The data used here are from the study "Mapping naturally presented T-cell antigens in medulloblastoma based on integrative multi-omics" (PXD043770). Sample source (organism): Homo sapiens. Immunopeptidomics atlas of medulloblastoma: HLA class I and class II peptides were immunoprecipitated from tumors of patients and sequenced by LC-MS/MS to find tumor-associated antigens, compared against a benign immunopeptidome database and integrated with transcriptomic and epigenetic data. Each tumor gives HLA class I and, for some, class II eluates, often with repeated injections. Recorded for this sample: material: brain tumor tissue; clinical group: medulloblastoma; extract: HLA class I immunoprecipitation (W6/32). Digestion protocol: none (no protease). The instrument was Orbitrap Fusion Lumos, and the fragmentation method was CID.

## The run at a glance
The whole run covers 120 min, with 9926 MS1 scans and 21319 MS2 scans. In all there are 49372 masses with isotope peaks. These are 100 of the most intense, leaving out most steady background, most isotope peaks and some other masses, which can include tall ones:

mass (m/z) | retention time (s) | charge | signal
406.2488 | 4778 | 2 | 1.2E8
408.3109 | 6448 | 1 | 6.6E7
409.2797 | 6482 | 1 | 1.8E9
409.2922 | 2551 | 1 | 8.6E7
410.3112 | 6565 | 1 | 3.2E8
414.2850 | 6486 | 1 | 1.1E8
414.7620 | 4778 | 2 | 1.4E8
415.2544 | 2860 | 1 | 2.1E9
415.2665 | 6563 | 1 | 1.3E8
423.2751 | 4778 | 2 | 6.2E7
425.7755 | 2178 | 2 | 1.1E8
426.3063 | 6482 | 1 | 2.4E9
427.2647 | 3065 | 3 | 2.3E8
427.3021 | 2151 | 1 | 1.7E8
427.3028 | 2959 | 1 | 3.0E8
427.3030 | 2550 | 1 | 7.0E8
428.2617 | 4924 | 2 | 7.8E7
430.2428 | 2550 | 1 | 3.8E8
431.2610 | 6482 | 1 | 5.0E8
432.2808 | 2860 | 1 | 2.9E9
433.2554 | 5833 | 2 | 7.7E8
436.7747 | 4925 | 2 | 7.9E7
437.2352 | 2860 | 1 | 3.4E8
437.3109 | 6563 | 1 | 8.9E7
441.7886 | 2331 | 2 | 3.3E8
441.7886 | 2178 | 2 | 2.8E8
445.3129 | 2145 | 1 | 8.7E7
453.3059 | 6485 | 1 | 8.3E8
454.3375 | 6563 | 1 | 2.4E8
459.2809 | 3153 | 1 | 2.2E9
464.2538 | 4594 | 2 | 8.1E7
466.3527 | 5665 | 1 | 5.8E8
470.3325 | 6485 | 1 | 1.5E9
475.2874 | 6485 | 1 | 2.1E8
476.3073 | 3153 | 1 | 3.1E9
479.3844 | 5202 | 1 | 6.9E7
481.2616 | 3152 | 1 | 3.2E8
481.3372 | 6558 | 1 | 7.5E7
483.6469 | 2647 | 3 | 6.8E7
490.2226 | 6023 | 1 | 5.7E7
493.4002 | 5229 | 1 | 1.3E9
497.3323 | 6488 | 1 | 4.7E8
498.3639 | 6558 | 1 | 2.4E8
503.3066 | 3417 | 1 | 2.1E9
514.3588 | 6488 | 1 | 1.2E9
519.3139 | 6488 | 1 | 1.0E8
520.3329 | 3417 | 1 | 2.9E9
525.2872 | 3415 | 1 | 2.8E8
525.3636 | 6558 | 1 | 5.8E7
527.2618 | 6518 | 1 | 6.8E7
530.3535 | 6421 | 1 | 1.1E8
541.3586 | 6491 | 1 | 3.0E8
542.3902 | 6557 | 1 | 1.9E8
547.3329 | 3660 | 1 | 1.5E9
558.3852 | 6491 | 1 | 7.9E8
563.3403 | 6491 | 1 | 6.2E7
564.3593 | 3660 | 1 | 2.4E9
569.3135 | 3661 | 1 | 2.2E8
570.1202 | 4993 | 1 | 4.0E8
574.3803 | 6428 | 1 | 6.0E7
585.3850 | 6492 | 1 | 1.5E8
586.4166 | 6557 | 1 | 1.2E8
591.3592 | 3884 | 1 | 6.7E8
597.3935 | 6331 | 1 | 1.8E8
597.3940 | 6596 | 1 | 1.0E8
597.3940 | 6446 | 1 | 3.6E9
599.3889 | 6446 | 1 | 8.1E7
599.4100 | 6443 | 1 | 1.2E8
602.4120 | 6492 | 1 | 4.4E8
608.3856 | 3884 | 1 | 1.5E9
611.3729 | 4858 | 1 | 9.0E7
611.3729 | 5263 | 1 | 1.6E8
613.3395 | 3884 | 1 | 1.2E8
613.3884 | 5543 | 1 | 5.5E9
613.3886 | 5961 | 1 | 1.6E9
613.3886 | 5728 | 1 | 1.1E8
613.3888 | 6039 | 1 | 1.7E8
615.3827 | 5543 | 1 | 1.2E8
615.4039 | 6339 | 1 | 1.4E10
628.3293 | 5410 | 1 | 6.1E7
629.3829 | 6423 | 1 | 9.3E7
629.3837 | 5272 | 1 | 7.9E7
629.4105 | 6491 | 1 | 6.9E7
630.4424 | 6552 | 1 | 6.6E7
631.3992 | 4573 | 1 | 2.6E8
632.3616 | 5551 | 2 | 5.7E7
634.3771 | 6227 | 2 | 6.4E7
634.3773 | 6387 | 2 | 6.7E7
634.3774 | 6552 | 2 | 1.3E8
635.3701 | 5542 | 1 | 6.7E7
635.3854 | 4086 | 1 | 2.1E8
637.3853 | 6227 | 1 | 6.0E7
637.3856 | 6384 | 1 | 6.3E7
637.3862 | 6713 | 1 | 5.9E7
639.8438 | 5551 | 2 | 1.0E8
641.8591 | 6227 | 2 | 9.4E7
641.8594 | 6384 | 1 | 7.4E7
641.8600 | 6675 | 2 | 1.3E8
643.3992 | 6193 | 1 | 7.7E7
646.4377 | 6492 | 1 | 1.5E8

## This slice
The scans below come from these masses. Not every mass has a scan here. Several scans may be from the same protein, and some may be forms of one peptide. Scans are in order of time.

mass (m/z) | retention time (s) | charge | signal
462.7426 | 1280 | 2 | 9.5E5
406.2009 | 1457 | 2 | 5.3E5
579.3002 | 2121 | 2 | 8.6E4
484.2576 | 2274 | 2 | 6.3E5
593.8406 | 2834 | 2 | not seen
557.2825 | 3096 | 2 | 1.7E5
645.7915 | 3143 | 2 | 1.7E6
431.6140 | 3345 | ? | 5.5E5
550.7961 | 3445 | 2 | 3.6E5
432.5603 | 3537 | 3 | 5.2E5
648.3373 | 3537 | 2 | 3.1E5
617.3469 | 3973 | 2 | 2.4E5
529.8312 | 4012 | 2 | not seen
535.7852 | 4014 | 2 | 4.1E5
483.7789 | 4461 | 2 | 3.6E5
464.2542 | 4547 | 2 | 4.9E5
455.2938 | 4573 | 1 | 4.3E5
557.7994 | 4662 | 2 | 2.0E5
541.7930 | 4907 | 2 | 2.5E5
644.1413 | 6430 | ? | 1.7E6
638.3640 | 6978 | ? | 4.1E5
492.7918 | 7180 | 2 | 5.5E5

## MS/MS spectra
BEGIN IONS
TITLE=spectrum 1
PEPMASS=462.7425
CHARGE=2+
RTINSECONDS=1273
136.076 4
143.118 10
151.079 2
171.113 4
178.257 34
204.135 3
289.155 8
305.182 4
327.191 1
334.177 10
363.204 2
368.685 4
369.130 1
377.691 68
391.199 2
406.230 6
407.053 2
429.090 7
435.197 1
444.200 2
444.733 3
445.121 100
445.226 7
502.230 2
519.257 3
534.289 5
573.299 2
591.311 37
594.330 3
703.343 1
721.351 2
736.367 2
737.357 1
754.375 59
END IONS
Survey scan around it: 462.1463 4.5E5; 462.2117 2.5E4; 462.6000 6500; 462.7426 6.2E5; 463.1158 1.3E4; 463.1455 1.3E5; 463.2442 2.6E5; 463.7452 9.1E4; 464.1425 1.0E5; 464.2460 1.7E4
Matches:
1. GLYGQTTGK 0.99
Source protein: Small COPII coat GTPase SAR1A (SAR1A, Q9NR31) (or a close relative)
Explained peaks: Y immonium at 136.076; a2 at 143.118; b2 at 171.113; y2 at 204.135; y3 at 305.182; b3 at 334.177; a4 at 363.204; y7-H2O++ at 368.685; y7++ at 377.691; b4 at 391.199; y4 at 406.230; b5-NH3 at 502.230; b5 at 519.257; y5 at 534.289; y6-H2O at 573.299; y6 at 591.311; b7-H2O at 703.343; b7 at 721.351; y7-H2O at 736.367; y7 at 754.375

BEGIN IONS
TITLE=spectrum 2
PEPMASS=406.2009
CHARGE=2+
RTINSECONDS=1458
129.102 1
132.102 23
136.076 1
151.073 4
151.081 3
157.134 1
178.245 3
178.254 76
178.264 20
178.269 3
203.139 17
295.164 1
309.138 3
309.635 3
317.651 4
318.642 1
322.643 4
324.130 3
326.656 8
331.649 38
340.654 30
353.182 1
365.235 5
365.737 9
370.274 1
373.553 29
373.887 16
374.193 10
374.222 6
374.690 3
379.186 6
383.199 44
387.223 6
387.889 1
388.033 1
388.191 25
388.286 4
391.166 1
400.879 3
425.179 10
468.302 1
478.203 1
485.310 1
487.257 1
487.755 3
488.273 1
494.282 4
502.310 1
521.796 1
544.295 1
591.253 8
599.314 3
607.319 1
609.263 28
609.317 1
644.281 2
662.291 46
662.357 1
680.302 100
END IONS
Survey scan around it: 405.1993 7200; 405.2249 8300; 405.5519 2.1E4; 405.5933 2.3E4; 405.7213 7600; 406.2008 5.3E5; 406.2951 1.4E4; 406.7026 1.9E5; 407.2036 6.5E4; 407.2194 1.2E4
Matches:
1. GEHTPSAL 0.98
Source protein: Fructose-bisphosphate aldolase A (ALDOA, P04075)
Explained peaks: y1 at 132.102; y2 at 203.139; b3 at 324.130; b7-H2O++ at 331.649; b7++ at 340.654; y4 at 387.223; b4 at 425.179; y5 at 488.273; b6-H2O at 591.253; y6-H2O at 607.319; b6 at 609.263; b7-H2O at 662.291; b7 at 680.302

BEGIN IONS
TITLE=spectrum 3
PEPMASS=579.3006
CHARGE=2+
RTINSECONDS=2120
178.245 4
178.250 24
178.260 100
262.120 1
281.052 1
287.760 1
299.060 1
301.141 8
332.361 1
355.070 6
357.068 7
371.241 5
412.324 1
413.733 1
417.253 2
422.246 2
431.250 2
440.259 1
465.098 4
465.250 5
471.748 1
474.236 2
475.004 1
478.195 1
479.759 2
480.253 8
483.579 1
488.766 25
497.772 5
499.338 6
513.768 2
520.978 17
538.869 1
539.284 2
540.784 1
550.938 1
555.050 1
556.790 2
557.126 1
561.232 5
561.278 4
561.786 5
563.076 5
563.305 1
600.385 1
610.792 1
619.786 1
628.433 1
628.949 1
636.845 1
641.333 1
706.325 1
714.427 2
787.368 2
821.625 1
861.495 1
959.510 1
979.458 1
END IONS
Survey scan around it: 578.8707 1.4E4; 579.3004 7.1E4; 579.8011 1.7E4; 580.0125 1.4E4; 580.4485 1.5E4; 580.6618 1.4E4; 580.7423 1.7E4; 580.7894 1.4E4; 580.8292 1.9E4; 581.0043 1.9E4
Matches:
1. RTLKTNFDY 0.99
Source protein: Deoxycytidine kinase (DCK, P27707)
Explained peaks: b3 at 371.241; b7-H2O++ at 422.246; b7++ at 431.250; b8-H2O++ at 479.759; b8-NH3++ at 480.253; b8++ at 488.766; b4 at 499.338; b5 at 600.385; b6 at 714.427; y6 at 787.368; b7 at 861.495

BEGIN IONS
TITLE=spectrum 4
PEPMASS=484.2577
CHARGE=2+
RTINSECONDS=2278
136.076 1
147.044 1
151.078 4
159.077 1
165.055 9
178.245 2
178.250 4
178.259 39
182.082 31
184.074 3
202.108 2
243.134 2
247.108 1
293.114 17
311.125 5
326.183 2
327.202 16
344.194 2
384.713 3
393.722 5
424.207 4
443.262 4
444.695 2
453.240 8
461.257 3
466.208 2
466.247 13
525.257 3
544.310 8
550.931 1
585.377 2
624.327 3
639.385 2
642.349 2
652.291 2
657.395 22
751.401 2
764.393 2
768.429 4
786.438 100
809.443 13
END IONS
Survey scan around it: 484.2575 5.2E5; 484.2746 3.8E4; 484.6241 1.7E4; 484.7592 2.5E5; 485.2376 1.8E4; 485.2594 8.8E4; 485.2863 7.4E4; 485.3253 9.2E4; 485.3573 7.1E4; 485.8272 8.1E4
Matches:
1. GTGKVTLEY 0.99
Source protein: Succinate dehydrogenase [ubiquinone] flavoprotein subunit, mitochondrial (SDHA, P31040)
Explained peaks: Y immonium at 136.076; b2 at 159.077; y1 at 182.082; internal LE at 243.134; y2-H2O at 293.114; y2 at 311.125; b4-H2O at 326.183; b4 at 344.194; b8-H2O++ at 384.713; b8++ at 393.722; y3 at 424.207; b5 at 443.262; y4 at 525.257; b6 at 544.310; y5 at 624.327; b7-H2O at 639.385; b7 at 657.395; b8-H2O at 768.429; b8 at 786.438; y7 at 809.443

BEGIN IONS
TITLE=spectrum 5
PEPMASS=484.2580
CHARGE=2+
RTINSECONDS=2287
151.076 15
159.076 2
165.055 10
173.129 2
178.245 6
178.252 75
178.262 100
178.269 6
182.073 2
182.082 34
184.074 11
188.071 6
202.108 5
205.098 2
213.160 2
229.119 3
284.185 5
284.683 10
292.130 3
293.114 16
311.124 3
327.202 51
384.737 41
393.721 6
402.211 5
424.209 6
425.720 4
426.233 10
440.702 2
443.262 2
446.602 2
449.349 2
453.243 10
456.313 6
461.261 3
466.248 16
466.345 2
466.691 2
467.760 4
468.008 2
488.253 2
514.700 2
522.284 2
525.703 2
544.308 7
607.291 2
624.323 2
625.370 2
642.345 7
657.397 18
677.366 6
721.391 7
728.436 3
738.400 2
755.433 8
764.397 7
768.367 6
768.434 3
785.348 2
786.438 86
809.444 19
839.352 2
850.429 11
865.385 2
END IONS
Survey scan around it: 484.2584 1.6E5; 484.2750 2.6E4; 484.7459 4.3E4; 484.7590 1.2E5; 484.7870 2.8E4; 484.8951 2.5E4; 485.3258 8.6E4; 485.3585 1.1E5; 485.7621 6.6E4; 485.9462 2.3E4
The same precursor as scan 4 and at about the same time. Recurring here: that scan's b7, b8, b8++, y1, y2, y3, y5 and y7.
Matches:
1. GTGKVTLEY 0.99
Source protein: Succinate dehydrogenase [ubiquinone] flavoprotein subunit, mitochondrial (SDHA, P31040)
Explained peaks: b2 at 159.076; y1 at 182.082; y2-H2O at 293.114; y2 at 311.124; b8++ at 393.721; y3 at 424.209; b5-NH3 at 426.233; b5 at 443.262; b6 at 544.308; y5 at 624.323; b7 at 657.397; b8-H2O at 768.434; b8 at 786.438; y7 at 809.444

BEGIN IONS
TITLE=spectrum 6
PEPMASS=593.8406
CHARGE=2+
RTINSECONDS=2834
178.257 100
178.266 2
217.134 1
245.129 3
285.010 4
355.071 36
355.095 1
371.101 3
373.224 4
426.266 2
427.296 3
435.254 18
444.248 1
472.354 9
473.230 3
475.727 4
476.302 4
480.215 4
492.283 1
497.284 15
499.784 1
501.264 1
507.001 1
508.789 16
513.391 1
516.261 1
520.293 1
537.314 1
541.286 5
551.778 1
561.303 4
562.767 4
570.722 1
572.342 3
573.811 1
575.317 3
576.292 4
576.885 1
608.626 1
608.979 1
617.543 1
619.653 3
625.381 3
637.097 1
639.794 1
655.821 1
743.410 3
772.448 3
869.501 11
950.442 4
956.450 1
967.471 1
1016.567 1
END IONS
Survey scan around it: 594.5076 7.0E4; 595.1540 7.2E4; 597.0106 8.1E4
Matches:
1. AVFPFKPPQR 0.99
Source protein: MAU2 chromatid cohesion factor homolog (MAU2, Q9Y6X3)
Explained peaks: internal PFK at 373.224; y7++ at 435.254; y4 at 497.284; y8++ at 508.789; internal FPFK at 520.293; y5 at 625.381; y6 at 772.448; y7 at 869.501; y8 at 1016.567

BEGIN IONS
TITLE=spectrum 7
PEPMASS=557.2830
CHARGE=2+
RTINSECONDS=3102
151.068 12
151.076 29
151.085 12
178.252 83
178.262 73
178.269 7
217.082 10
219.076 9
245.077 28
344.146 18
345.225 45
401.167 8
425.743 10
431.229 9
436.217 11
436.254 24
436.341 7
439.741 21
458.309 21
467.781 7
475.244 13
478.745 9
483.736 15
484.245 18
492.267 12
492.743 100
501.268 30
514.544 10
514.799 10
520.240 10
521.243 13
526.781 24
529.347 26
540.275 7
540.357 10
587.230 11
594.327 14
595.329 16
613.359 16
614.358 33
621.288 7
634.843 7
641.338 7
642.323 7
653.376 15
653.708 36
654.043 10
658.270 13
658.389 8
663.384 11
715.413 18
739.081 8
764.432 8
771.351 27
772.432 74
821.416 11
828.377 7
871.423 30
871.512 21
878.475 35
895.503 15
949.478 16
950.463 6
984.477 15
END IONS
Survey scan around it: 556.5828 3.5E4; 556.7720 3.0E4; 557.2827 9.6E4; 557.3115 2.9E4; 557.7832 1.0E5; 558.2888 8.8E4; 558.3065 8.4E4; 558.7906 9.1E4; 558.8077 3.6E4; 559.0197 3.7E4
Matches:
1. LELHTEPM(+15.99)K 0.85
Source protein: Dynein axonemal heavy chain 8 (DNAH8, Q96JB1)
Explained peaks: y7++ at 436.217; y4 at 520.240; b5 at 594.327; y5 at 621.288; y7 at 871.423

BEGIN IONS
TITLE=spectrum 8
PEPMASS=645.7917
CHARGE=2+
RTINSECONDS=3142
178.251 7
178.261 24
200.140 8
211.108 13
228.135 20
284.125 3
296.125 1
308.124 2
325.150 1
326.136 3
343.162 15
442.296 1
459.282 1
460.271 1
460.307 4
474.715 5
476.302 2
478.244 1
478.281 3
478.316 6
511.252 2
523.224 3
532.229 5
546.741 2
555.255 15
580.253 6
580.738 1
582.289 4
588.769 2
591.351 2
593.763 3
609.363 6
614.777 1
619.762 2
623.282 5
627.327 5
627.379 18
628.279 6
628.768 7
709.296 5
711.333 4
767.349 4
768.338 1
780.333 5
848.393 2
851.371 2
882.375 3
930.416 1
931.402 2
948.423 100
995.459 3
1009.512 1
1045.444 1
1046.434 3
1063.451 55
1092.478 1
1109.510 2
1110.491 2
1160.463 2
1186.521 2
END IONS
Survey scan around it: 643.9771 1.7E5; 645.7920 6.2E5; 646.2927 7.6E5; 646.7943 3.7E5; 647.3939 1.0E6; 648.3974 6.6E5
Matches:
1. NLDPAAEHFNY 0.99
Source protein: GPN-loop GTPase 3 (GPN3, Q9UHW5)
Explained peaks: a2 at 200.140; b2-NH3 at 211.108; b2 at 228.135; internal DPA at 284.125; y2 at 296.125; b3-H2O at 325.150; b3-NH3 at 326.136; b3 at 343.162; y8++ at 474.715; b5 at 511.252; y9-H2O++ at 523.224; y9++ at 532.229; b10-NH3++ at 546.741; b10++ at 555.255; y4 at 580.253; b6 at 582.289; y10++ at 588.769; y5 at 709.296; b7 at 711.333; y6 at 780.333; b8 at 848.393; y7 at 851.371; y8-H2O at 930.416; y8-NH3 at 931.402; y8 at 948.423; b9 at 995.459; y9-H2O at 1045.444; y9 at 1063.451; b10-NH3 at 1092.478; b10 at 1109.510

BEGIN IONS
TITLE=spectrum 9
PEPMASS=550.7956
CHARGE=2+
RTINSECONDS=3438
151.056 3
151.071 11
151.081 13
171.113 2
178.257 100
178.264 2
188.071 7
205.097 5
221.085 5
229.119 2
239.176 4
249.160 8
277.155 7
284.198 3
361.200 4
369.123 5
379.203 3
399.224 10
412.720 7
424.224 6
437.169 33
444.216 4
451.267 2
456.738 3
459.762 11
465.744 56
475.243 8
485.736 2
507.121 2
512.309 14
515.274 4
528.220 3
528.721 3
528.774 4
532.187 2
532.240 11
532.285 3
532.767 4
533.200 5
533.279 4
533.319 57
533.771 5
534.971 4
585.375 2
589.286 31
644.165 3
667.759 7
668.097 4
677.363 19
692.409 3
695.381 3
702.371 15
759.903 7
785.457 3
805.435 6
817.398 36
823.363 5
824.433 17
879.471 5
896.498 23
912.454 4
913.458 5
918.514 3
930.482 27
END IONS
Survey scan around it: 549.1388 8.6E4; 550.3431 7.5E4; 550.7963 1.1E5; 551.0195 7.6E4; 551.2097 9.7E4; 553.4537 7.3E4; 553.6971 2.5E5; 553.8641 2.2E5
Matches:
1. AVIDLNNRW 0.99
Source protein: Splicing factor U2AF 35 kDa subunit (U2AF1, Q01081)
Explained peaks: b2 at 171.113; y1 at 205.097; b3 at 284.198; y2 at 361.200; b4 at 399.224; y7-H2O++ at 456.738; y7++ at 465.744; y3 at 475.243; b5 at 512.309; y8++ at 515.274; y4 at 589.286; y5 at 702.371; y6 at 817.398; b8-NH3 at 879.471; b8 at 896.498; y7-NH3 at 913.458; y7 at 930.482

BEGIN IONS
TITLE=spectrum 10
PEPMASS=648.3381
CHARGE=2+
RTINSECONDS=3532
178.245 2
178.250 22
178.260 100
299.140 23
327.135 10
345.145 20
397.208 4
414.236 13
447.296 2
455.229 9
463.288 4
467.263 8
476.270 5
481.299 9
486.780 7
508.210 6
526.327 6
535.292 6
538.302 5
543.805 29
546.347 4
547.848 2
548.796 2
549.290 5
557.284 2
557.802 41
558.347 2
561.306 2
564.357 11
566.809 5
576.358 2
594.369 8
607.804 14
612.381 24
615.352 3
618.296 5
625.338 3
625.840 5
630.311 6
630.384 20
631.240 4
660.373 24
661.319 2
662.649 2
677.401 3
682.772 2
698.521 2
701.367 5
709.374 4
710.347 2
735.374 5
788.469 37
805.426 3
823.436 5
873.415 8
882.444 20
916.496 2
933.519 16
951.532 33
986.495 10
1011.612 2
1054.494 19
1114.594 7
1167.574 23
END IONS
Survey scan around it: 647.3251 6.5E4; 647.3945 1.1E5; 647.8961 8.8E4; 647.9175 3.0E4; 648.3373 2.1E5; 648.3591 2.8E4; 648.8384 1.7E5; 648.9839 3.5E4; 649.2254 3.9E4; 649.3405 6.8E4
Matches:
1. KLGDFVKYYY 0.99
Source protein: Histone lysine demethylase PHF8 (PHF8, Q9UPP1)
Explained peaks: y2-H2O at 327.135; y2 at 345.145; b4-NH3 at 397.208; b4 at 414.236; internal KYY at 455.229; b8-H2O++ at 467.263; b8++ at 476.270; y3 at 508.210; internal FVKY at 538.302; b9-H2O++ at 548.796; b9-NH3++ at 549.290; b9++ at 557.802; b5 at 561.306; y4-H2O at 618.296; b6 at 660.373; y5 at 735.374; b7 at 788.469; y6 at 882.444; b8-H2O at 933.519; b8 at 951.532; y8 at 1054.494; b9 at 1114.594; y9 at 1167.574

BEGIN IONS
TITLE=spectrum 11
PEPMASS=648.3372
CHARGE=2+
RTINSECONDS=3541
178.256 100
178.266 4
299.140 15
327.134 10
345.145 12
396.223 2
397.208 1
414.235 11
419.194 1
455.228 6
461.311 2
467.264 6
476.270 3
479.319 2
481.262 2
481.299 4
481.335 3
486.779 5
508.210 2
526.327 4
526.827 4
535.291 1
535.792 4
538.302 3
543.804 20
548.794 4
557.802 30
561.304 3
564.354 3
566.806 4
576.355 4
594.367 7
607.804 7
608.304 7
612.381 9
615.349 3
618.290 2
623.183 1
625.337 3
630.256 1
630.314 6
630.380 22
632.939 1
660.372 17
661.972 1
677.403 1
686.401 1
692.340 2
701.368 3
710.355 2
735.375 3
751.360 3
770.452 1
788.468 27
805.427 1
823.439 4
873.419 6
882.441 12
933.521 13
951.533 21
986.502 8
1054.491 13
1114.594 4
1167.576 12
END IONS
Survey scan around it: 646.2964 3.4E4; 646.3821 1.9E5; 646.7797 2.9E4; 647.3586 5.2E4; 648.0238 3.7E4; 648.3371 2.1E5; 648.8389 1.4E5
The same precursor as scan 10 and at about the same time. Recurring here: that scan's b9, b9++, y2, y3, y5, y6, y8 and y9.
Matches:
1. KLGDFVKYYY 0.99
Source protein: Histone lysine demethylase PHF8 (PHF8, Q9UPP1)
Explained peaks: y2-H2O at 327.134; y2 at 345.145; b4-H2O at 396.223; b4-NH3 at 397.208; b4 at 414.235; internal GDFV at 419.194; internal KYY at 455.228; b8-H2O++ at 467.264; b8++ at 476.270; y3 at 508.210; internal FVKY at 538.302; b9-H2O++ at 548.794; b9++ at 557.802; b5 at 561.304; y4-H2O at 618.290; b6 at 660.372; y5 at 735.375; b7-H2O at 770.452; b7 at 788.468; y6 at 882.441; b8-H2O at 933.521; b8 at 951.533; y8 at 1054.491; b9 at 1114.594; y9 at 1167.576

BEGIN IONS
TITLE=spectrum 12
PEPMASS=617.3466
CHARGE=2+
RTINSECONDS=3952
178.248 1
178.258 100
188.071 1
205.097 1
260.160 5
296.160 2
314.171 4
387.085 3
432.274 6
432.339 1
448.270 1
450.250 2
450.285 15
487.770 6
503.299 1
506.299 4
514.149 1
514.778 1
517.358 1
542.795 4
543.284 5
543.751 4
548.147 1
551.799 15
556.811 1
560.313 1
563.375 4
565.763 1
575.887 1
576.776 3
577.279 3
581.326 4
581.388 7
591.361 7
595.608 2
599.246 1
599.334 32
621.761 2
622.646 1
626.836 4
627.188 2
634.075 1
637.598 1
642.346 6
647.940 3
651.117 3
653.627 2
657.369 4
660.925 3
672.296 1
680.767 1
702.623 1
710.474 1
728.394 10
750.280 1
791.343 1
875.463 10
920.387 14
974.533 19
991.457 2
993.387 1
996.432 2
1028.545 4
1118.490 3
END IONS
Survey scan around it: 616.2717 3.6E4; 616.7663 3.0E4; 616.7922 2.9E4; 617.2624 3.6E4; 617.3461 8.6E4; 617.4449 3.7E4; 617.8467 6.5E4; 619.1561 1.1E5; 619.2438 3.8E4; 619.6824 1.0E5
Matches:
1. KSIDNGIFVQL 0.90
Source protein: Syntenin-1 (SDCBP, O00560)
Explained peaks: y2 at 260.160; b9++ at 487.770; y4 at 506.299; b10-H2O++ at 542.795; b10-NH3++ at 543.284; b10++ at 551.799; b7 at 728.394; b8 at 875.463; b9 at 974.533

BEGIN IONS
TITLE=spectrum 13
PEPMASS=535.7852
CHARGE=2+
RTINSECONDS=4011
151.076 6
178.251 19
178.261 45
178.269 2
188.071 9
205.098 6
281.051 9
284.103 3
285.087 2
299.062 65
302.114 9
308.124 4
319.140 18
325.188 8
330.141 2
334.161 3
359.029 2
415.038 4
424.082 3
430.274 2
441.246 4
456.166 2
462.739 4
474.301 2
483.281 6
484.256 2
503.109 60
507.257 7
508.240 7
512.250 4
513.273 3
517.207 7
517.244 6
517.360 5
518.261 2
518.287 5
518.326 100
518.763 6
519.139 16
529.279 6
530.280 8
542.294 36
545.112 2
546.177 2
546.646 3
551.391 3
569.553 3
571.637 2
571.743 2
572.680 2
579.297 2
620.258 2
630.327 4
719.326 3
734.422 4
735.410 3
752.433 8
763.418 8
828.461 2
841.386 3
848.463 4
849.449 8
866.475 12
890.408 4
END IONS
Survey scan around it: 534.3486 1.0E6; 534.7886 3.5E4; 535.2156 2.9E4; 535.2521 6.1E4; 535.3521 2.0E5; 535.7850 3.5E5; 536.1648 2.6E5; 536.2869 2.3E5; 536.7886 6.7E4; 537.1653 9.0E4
Matches:
1. LVNNTPLNW 0.99
Source protein: Perilipin-2 (PLIN2, Q99541)
Explained peaks: y1 at 205.098; y2-NH3 at 302.114; y2 at 319.140; internal PLN at 325.188; internal NNT at 330.141; b4 at 441.246; y4-NH3 at 512.250; y4 at 529.279; b5 at 542.294; y5 at 630.327; b7-H2O at 734.422; b7-NH3 at 735.410; b7 at 752.433; y7-NH3 at 841.386; b8-H2O at 848.463; b8-NH3 at 849.449; b8 at 866.475

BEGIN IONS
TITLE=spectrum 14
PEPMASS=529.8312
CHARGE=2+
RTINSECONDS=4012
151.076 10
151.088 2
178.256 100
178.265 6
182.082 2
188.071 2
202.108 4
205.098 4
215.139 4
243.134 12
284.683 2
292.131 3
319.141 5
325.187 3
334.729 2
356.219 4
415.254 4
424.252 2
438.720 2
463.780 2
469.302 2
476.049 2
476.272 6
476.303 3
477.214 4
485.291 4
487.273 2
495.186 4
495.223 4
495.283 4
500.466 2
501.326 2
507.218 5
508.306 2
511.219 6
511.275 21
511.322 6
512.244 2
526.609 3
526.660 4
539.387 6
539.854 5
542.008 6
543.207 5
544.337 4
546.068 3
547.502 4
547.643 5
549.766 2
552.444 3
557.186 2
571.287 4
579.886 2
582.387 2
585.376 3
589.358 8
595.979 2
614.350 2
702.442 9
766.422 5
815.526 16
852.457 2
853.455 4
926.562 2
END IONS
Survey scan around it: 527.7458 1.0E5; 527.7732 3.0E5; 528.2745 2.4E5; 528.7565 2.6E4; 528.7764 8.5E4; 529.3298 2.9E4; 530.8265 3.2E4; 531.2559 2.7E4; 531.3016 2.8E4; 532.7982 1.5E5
Matches: no reliable match

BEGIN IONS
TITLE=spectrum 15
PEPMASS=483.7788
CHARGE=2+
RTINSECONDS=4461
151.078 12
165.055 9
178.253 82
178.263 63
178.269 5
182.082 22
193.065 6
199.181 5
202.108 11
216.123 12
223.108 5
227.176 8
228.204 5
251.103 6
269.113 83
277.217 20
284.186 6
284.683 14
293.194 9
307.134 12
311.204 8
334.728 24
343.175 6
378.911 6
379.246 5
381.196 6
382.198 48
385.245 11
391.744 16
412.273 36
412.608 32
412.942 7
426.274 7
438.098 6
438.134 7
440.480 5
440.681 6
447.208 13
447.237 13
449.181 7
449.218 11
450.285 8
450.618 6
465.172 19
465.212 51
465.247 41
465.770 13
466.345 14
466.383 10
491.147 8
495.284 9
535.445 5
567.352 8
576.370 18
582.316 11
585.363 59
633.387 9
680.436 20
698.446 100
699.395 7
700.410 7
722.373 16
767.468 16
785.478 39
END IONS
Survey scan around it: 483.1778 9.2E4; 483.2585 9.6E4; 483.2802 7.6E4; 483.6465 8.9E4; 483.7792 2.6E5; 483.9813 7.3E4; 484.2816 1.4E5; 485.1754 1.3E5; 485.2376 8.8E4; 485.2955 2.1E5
Matches:
1. LIGTSILSY 0.99
Source protein: Period circadian protein homolog 3 (PER3, P56645)
Explained peaks: y1 at 182.082; a2 at 199.181; b2 at 227.176; y2-H2O at 251.103; y2 at 269.113; y3 at 382.198; b4 at 385.245; y4 at 495.284; b6-H2O at 567.352; y5 at 582.316; b6 at 585.363; b7-H2O at 680.436; b7 at 698.446; y7-H2O at 722.373; b8-H2O at 767.468; b8 at 785.478

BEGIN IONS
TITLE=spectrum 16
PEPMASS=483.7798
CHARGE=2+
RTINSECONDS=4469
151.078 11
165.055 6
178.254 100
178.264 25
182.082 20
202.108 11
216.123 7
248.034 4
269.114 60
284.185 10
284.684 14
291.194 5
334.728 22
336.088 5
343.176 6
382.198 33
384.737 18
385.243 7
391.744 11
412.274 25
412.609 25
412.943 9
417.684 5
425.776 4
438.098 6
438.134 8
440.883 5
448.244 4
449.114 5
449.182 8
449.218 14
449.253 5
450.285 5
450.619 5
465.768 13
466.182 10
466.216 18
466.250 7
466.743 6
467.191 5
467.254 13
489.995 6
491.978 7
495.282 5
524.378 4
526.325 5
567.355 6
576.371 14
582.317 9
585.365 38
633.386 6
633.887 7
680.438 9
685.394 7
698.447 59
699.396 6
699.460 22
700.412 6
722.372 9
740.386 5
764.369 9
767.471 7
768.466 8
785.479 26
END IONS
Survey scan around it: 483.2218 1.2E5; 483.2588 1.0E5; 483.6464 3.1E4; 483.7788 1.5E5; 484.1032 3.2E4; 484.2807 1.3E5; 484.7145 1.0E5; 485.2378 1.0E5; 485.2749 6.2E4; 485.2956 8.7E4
Same precursor as scan 15 and at about the same time. Shared peaks include scan 15's b6, b7, b8, y1, y2, y3, y4 and y5.
Matches:
1. LIGTSILSY 0.99
Source protein: Period circadian protein homolog 3 (PER3, P56645)
Explained peaks: y1 at 182.082; y2 at 269.114; y3 at 382.198; b4 at 385.243; y4 at 495.282; b6-H2O at 567.355; y5 at 582.317; b6 at 585.365; b7-H2O at 680.438; b7 at 698.447; y7-H2O at 722.372; y7 at 740.386; b8-H2O at 767.471; b8 at 785.479

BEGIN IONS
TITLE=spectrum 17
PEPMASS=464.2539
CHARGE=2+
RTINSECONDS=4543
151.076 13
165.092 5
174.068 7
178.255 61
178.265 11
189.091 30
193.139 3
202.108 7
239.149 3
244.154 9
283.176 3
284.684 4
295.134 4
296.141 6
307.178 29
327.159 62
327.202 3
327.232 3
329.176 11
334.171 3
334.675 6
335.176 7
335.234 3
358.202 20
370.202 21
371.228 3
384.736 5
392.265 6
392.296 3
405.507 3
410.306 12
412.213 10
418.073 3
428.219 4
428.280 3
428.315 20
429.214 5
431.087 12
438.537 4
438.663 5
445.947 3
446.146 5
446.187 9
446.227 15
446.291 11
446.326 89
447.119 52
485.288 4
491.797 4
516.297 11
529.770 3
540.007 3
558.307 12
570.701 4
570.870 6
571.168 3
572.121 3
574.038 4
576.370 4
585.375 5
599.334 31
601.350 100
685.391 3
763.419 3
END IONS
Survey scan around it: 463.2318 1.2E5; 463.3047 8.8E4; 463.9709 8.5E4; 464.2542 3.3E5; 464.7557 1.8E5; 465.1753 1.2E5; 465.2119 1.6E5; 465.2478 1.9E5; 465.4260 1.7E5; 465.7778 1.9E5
Matches:
1. GSALRNPVN 0.35
Source protein: Glutamate receptor 1 (GRIA1, P42261), if the peptide is right
Explained peaks: b4 at 329.176; b5 at 485.288; b6 at 599.334

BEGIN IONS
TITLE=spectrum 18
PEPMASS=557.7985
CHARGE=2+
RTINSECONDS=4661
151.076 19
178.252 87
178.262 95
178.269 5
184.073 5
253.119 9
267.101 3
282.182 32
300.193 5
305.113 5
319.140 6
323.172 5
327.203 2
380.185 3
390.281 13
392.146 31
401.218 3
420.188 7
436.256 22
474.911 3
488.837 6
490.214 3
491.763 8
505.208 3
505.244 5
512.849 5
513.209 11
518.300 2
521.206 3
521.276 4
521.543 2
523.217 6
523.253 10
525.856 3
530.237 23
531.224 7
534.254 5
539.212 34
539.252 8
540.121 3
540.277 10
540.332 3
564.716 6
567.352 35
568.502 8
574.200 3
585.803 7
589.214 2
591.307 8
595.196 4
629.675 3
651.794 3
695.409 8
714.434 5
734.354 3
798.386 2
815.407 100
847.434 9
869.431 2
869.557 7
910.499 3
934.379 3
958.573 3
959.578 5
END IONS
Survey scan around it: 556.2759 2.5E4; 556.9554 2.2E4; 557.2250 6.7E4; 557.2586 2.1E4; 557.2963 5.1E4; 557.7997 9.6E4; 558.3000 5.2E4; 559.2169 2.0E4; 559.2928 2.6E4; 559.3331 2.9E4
Matches:
1. ISVPGLQTNW 0.99
Source protein: Serine/threonine-protein kinase LATS1 (LATS1, O95835)
Explained peaks: b3-H2O at 282.182; b3 at 300.193; y2 at 319.140; y3 at 420.188; b5-H2O at 436.256; y4-H2O at 530.237; y4-NH3 at 531.224; b6 at 567.352; b7 at 695.409; y7-NH3 at 798.386; y7 at 815.407; b9 at 910.499

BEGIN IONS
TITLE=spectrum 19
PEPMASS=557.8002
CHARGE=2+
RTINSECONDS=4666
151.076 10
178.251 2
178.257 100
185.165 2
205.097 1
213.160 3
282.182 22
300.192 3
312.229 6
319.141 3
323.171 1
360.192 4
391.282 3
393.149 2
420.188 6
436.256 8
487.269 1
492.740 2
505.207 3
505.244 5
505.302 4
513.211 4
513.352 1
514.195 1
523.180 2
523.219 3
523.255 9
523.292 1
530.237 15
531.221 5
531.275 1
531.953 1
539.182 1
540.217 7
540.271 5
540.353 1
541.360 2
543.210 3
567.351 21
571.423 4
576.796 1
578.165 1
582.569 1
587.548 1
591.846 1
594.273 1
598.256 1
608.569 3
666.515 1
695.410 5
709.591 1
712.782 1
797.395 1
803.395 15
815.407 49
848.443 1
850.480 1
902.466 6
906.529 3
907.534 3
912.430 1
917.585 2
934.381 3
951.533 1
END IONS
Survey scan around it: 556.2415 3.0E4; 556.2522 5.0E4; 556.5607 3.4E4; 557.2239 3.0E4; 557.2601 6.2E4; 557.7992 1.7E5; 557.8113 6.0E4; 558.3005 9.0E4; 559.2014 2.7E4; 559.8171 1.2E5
Same precursor as scan 18 and at about the same time. The peaks in common include that scan's b3, b6, b7, y2, y3 and y7.
Matches:
1. ISVPGLQTNW 0.99
Source protein: Serine/threonine-protein kinase LATS1 (LATS1, O95835)
Explained peaks: y1 at 205.097; b3-H2O at 282.182; b3 at 300.192; y2 at 319.141; y3 at 420.188; b5-H2O at 436.256; y4-H2O at 530.237; y4-NH3 at 531.221; b6 at 567.351; b7 at 695.410; y7-H2O at 797.395; y7 at 815.407

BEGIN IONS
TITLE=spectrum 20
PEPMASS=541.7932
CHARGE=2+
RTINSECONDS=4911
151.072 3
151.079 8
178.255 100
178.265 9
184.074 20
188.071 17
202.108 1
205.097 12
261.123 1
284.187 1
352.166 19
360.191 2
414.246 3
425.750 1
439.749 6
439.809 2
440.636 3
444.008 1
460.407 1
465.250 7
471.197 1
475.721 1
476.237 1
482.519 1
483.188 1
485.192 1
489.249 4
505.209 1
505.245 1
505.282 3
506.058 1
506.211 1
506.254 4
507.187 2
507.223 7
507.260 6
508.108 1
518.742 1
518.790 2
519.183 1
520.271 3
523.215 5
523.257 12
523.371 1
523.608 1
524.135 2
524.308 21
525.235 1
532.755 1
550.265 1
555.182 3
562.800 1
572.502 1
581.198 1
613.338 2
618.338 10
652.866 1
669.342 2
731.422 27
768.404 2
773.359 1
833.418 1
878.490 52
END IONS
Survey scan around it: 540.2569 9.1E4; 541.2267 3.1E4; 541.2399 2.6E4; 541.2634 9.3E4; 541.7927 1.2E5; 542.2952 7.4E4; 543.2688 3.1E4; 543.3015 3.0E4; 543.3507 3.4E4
Matches:
1. RSAVGFLFW 0.99
Source protein: Gamma-secretase subunit PEN-2 (PSENEN, Q9NZ42)
Explained peaks: y1 at 205.097; y2 at 352.166; b4 at 414.246; b8++ at 439.749; y3 at 465.250; b6 at 618.338; y5 at 669.342; b7 at 731.422; y6 at 768.404; b8 at 878.490

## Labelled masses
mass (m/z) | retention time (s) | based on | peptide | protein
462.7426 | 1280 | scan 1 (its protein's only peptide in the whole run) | GLYGQTTGK | SAR1A (or a close relative) (rests on one peptide)
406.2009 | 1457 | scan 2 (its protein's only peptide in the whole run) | GEHTPSAL | ALDOA (rests on one peptide)
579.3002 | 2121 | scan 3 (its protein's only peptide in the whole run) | RTLKTNFDY | DCK (rests on one peptide)
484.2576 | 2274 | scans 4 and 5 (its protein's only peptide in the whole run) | GTGKVTLEY | SDHA (rests on one peptide)
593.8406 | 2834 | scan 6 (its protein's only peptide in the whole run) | AVFPFKPPQR | MAU2 (rests on one peptide)
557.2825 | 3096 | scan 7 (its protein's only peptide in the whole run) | LELHTEPM(+15.99)K | DNAH8 (rests on one peptide)
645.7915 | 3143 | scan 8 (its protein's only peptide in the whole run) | NLDPAAEHFNY | GPN3 (rests on one peptide)
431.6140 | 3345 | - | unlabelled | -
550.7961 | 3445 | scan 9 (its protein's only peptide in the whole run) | AVIDLNNRW | U2AF1 (rests on one peptide)
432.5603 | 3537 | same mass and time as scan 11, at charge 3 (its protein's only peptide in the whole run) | KLGDFVKYYY | PHF8 (rests on one peptide)
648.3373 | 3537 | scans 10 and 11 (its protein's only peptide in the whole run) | KLGDFVKYYY | PHF8 (rests on one peptide)
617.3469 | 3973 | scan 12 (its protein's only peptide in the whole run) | KSIDNGIFVQL | SDCBP (rests on one peptide)
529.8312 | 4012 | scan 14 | unlabelled | -
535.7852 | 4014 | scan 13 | LVNNTPLNW | PLIN2
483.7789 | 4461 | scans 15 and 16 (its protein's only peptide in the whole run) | LIGTSILSY | PER3 (rests on one peptide)
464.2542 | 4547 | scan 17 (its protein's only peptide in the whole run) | GSALRNPVN (only a guess) | GRIA1, if the peptide is right (rests on one peptide)
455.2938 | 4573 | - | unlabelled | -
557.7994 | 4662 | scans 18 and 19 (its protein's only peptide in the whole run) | ISVPGLQTNW | LATS1 (rests on one peptide)
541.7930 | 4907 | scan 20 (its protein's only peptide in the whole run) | RSAVGFLFW | PSENEN (rests on one peptide)
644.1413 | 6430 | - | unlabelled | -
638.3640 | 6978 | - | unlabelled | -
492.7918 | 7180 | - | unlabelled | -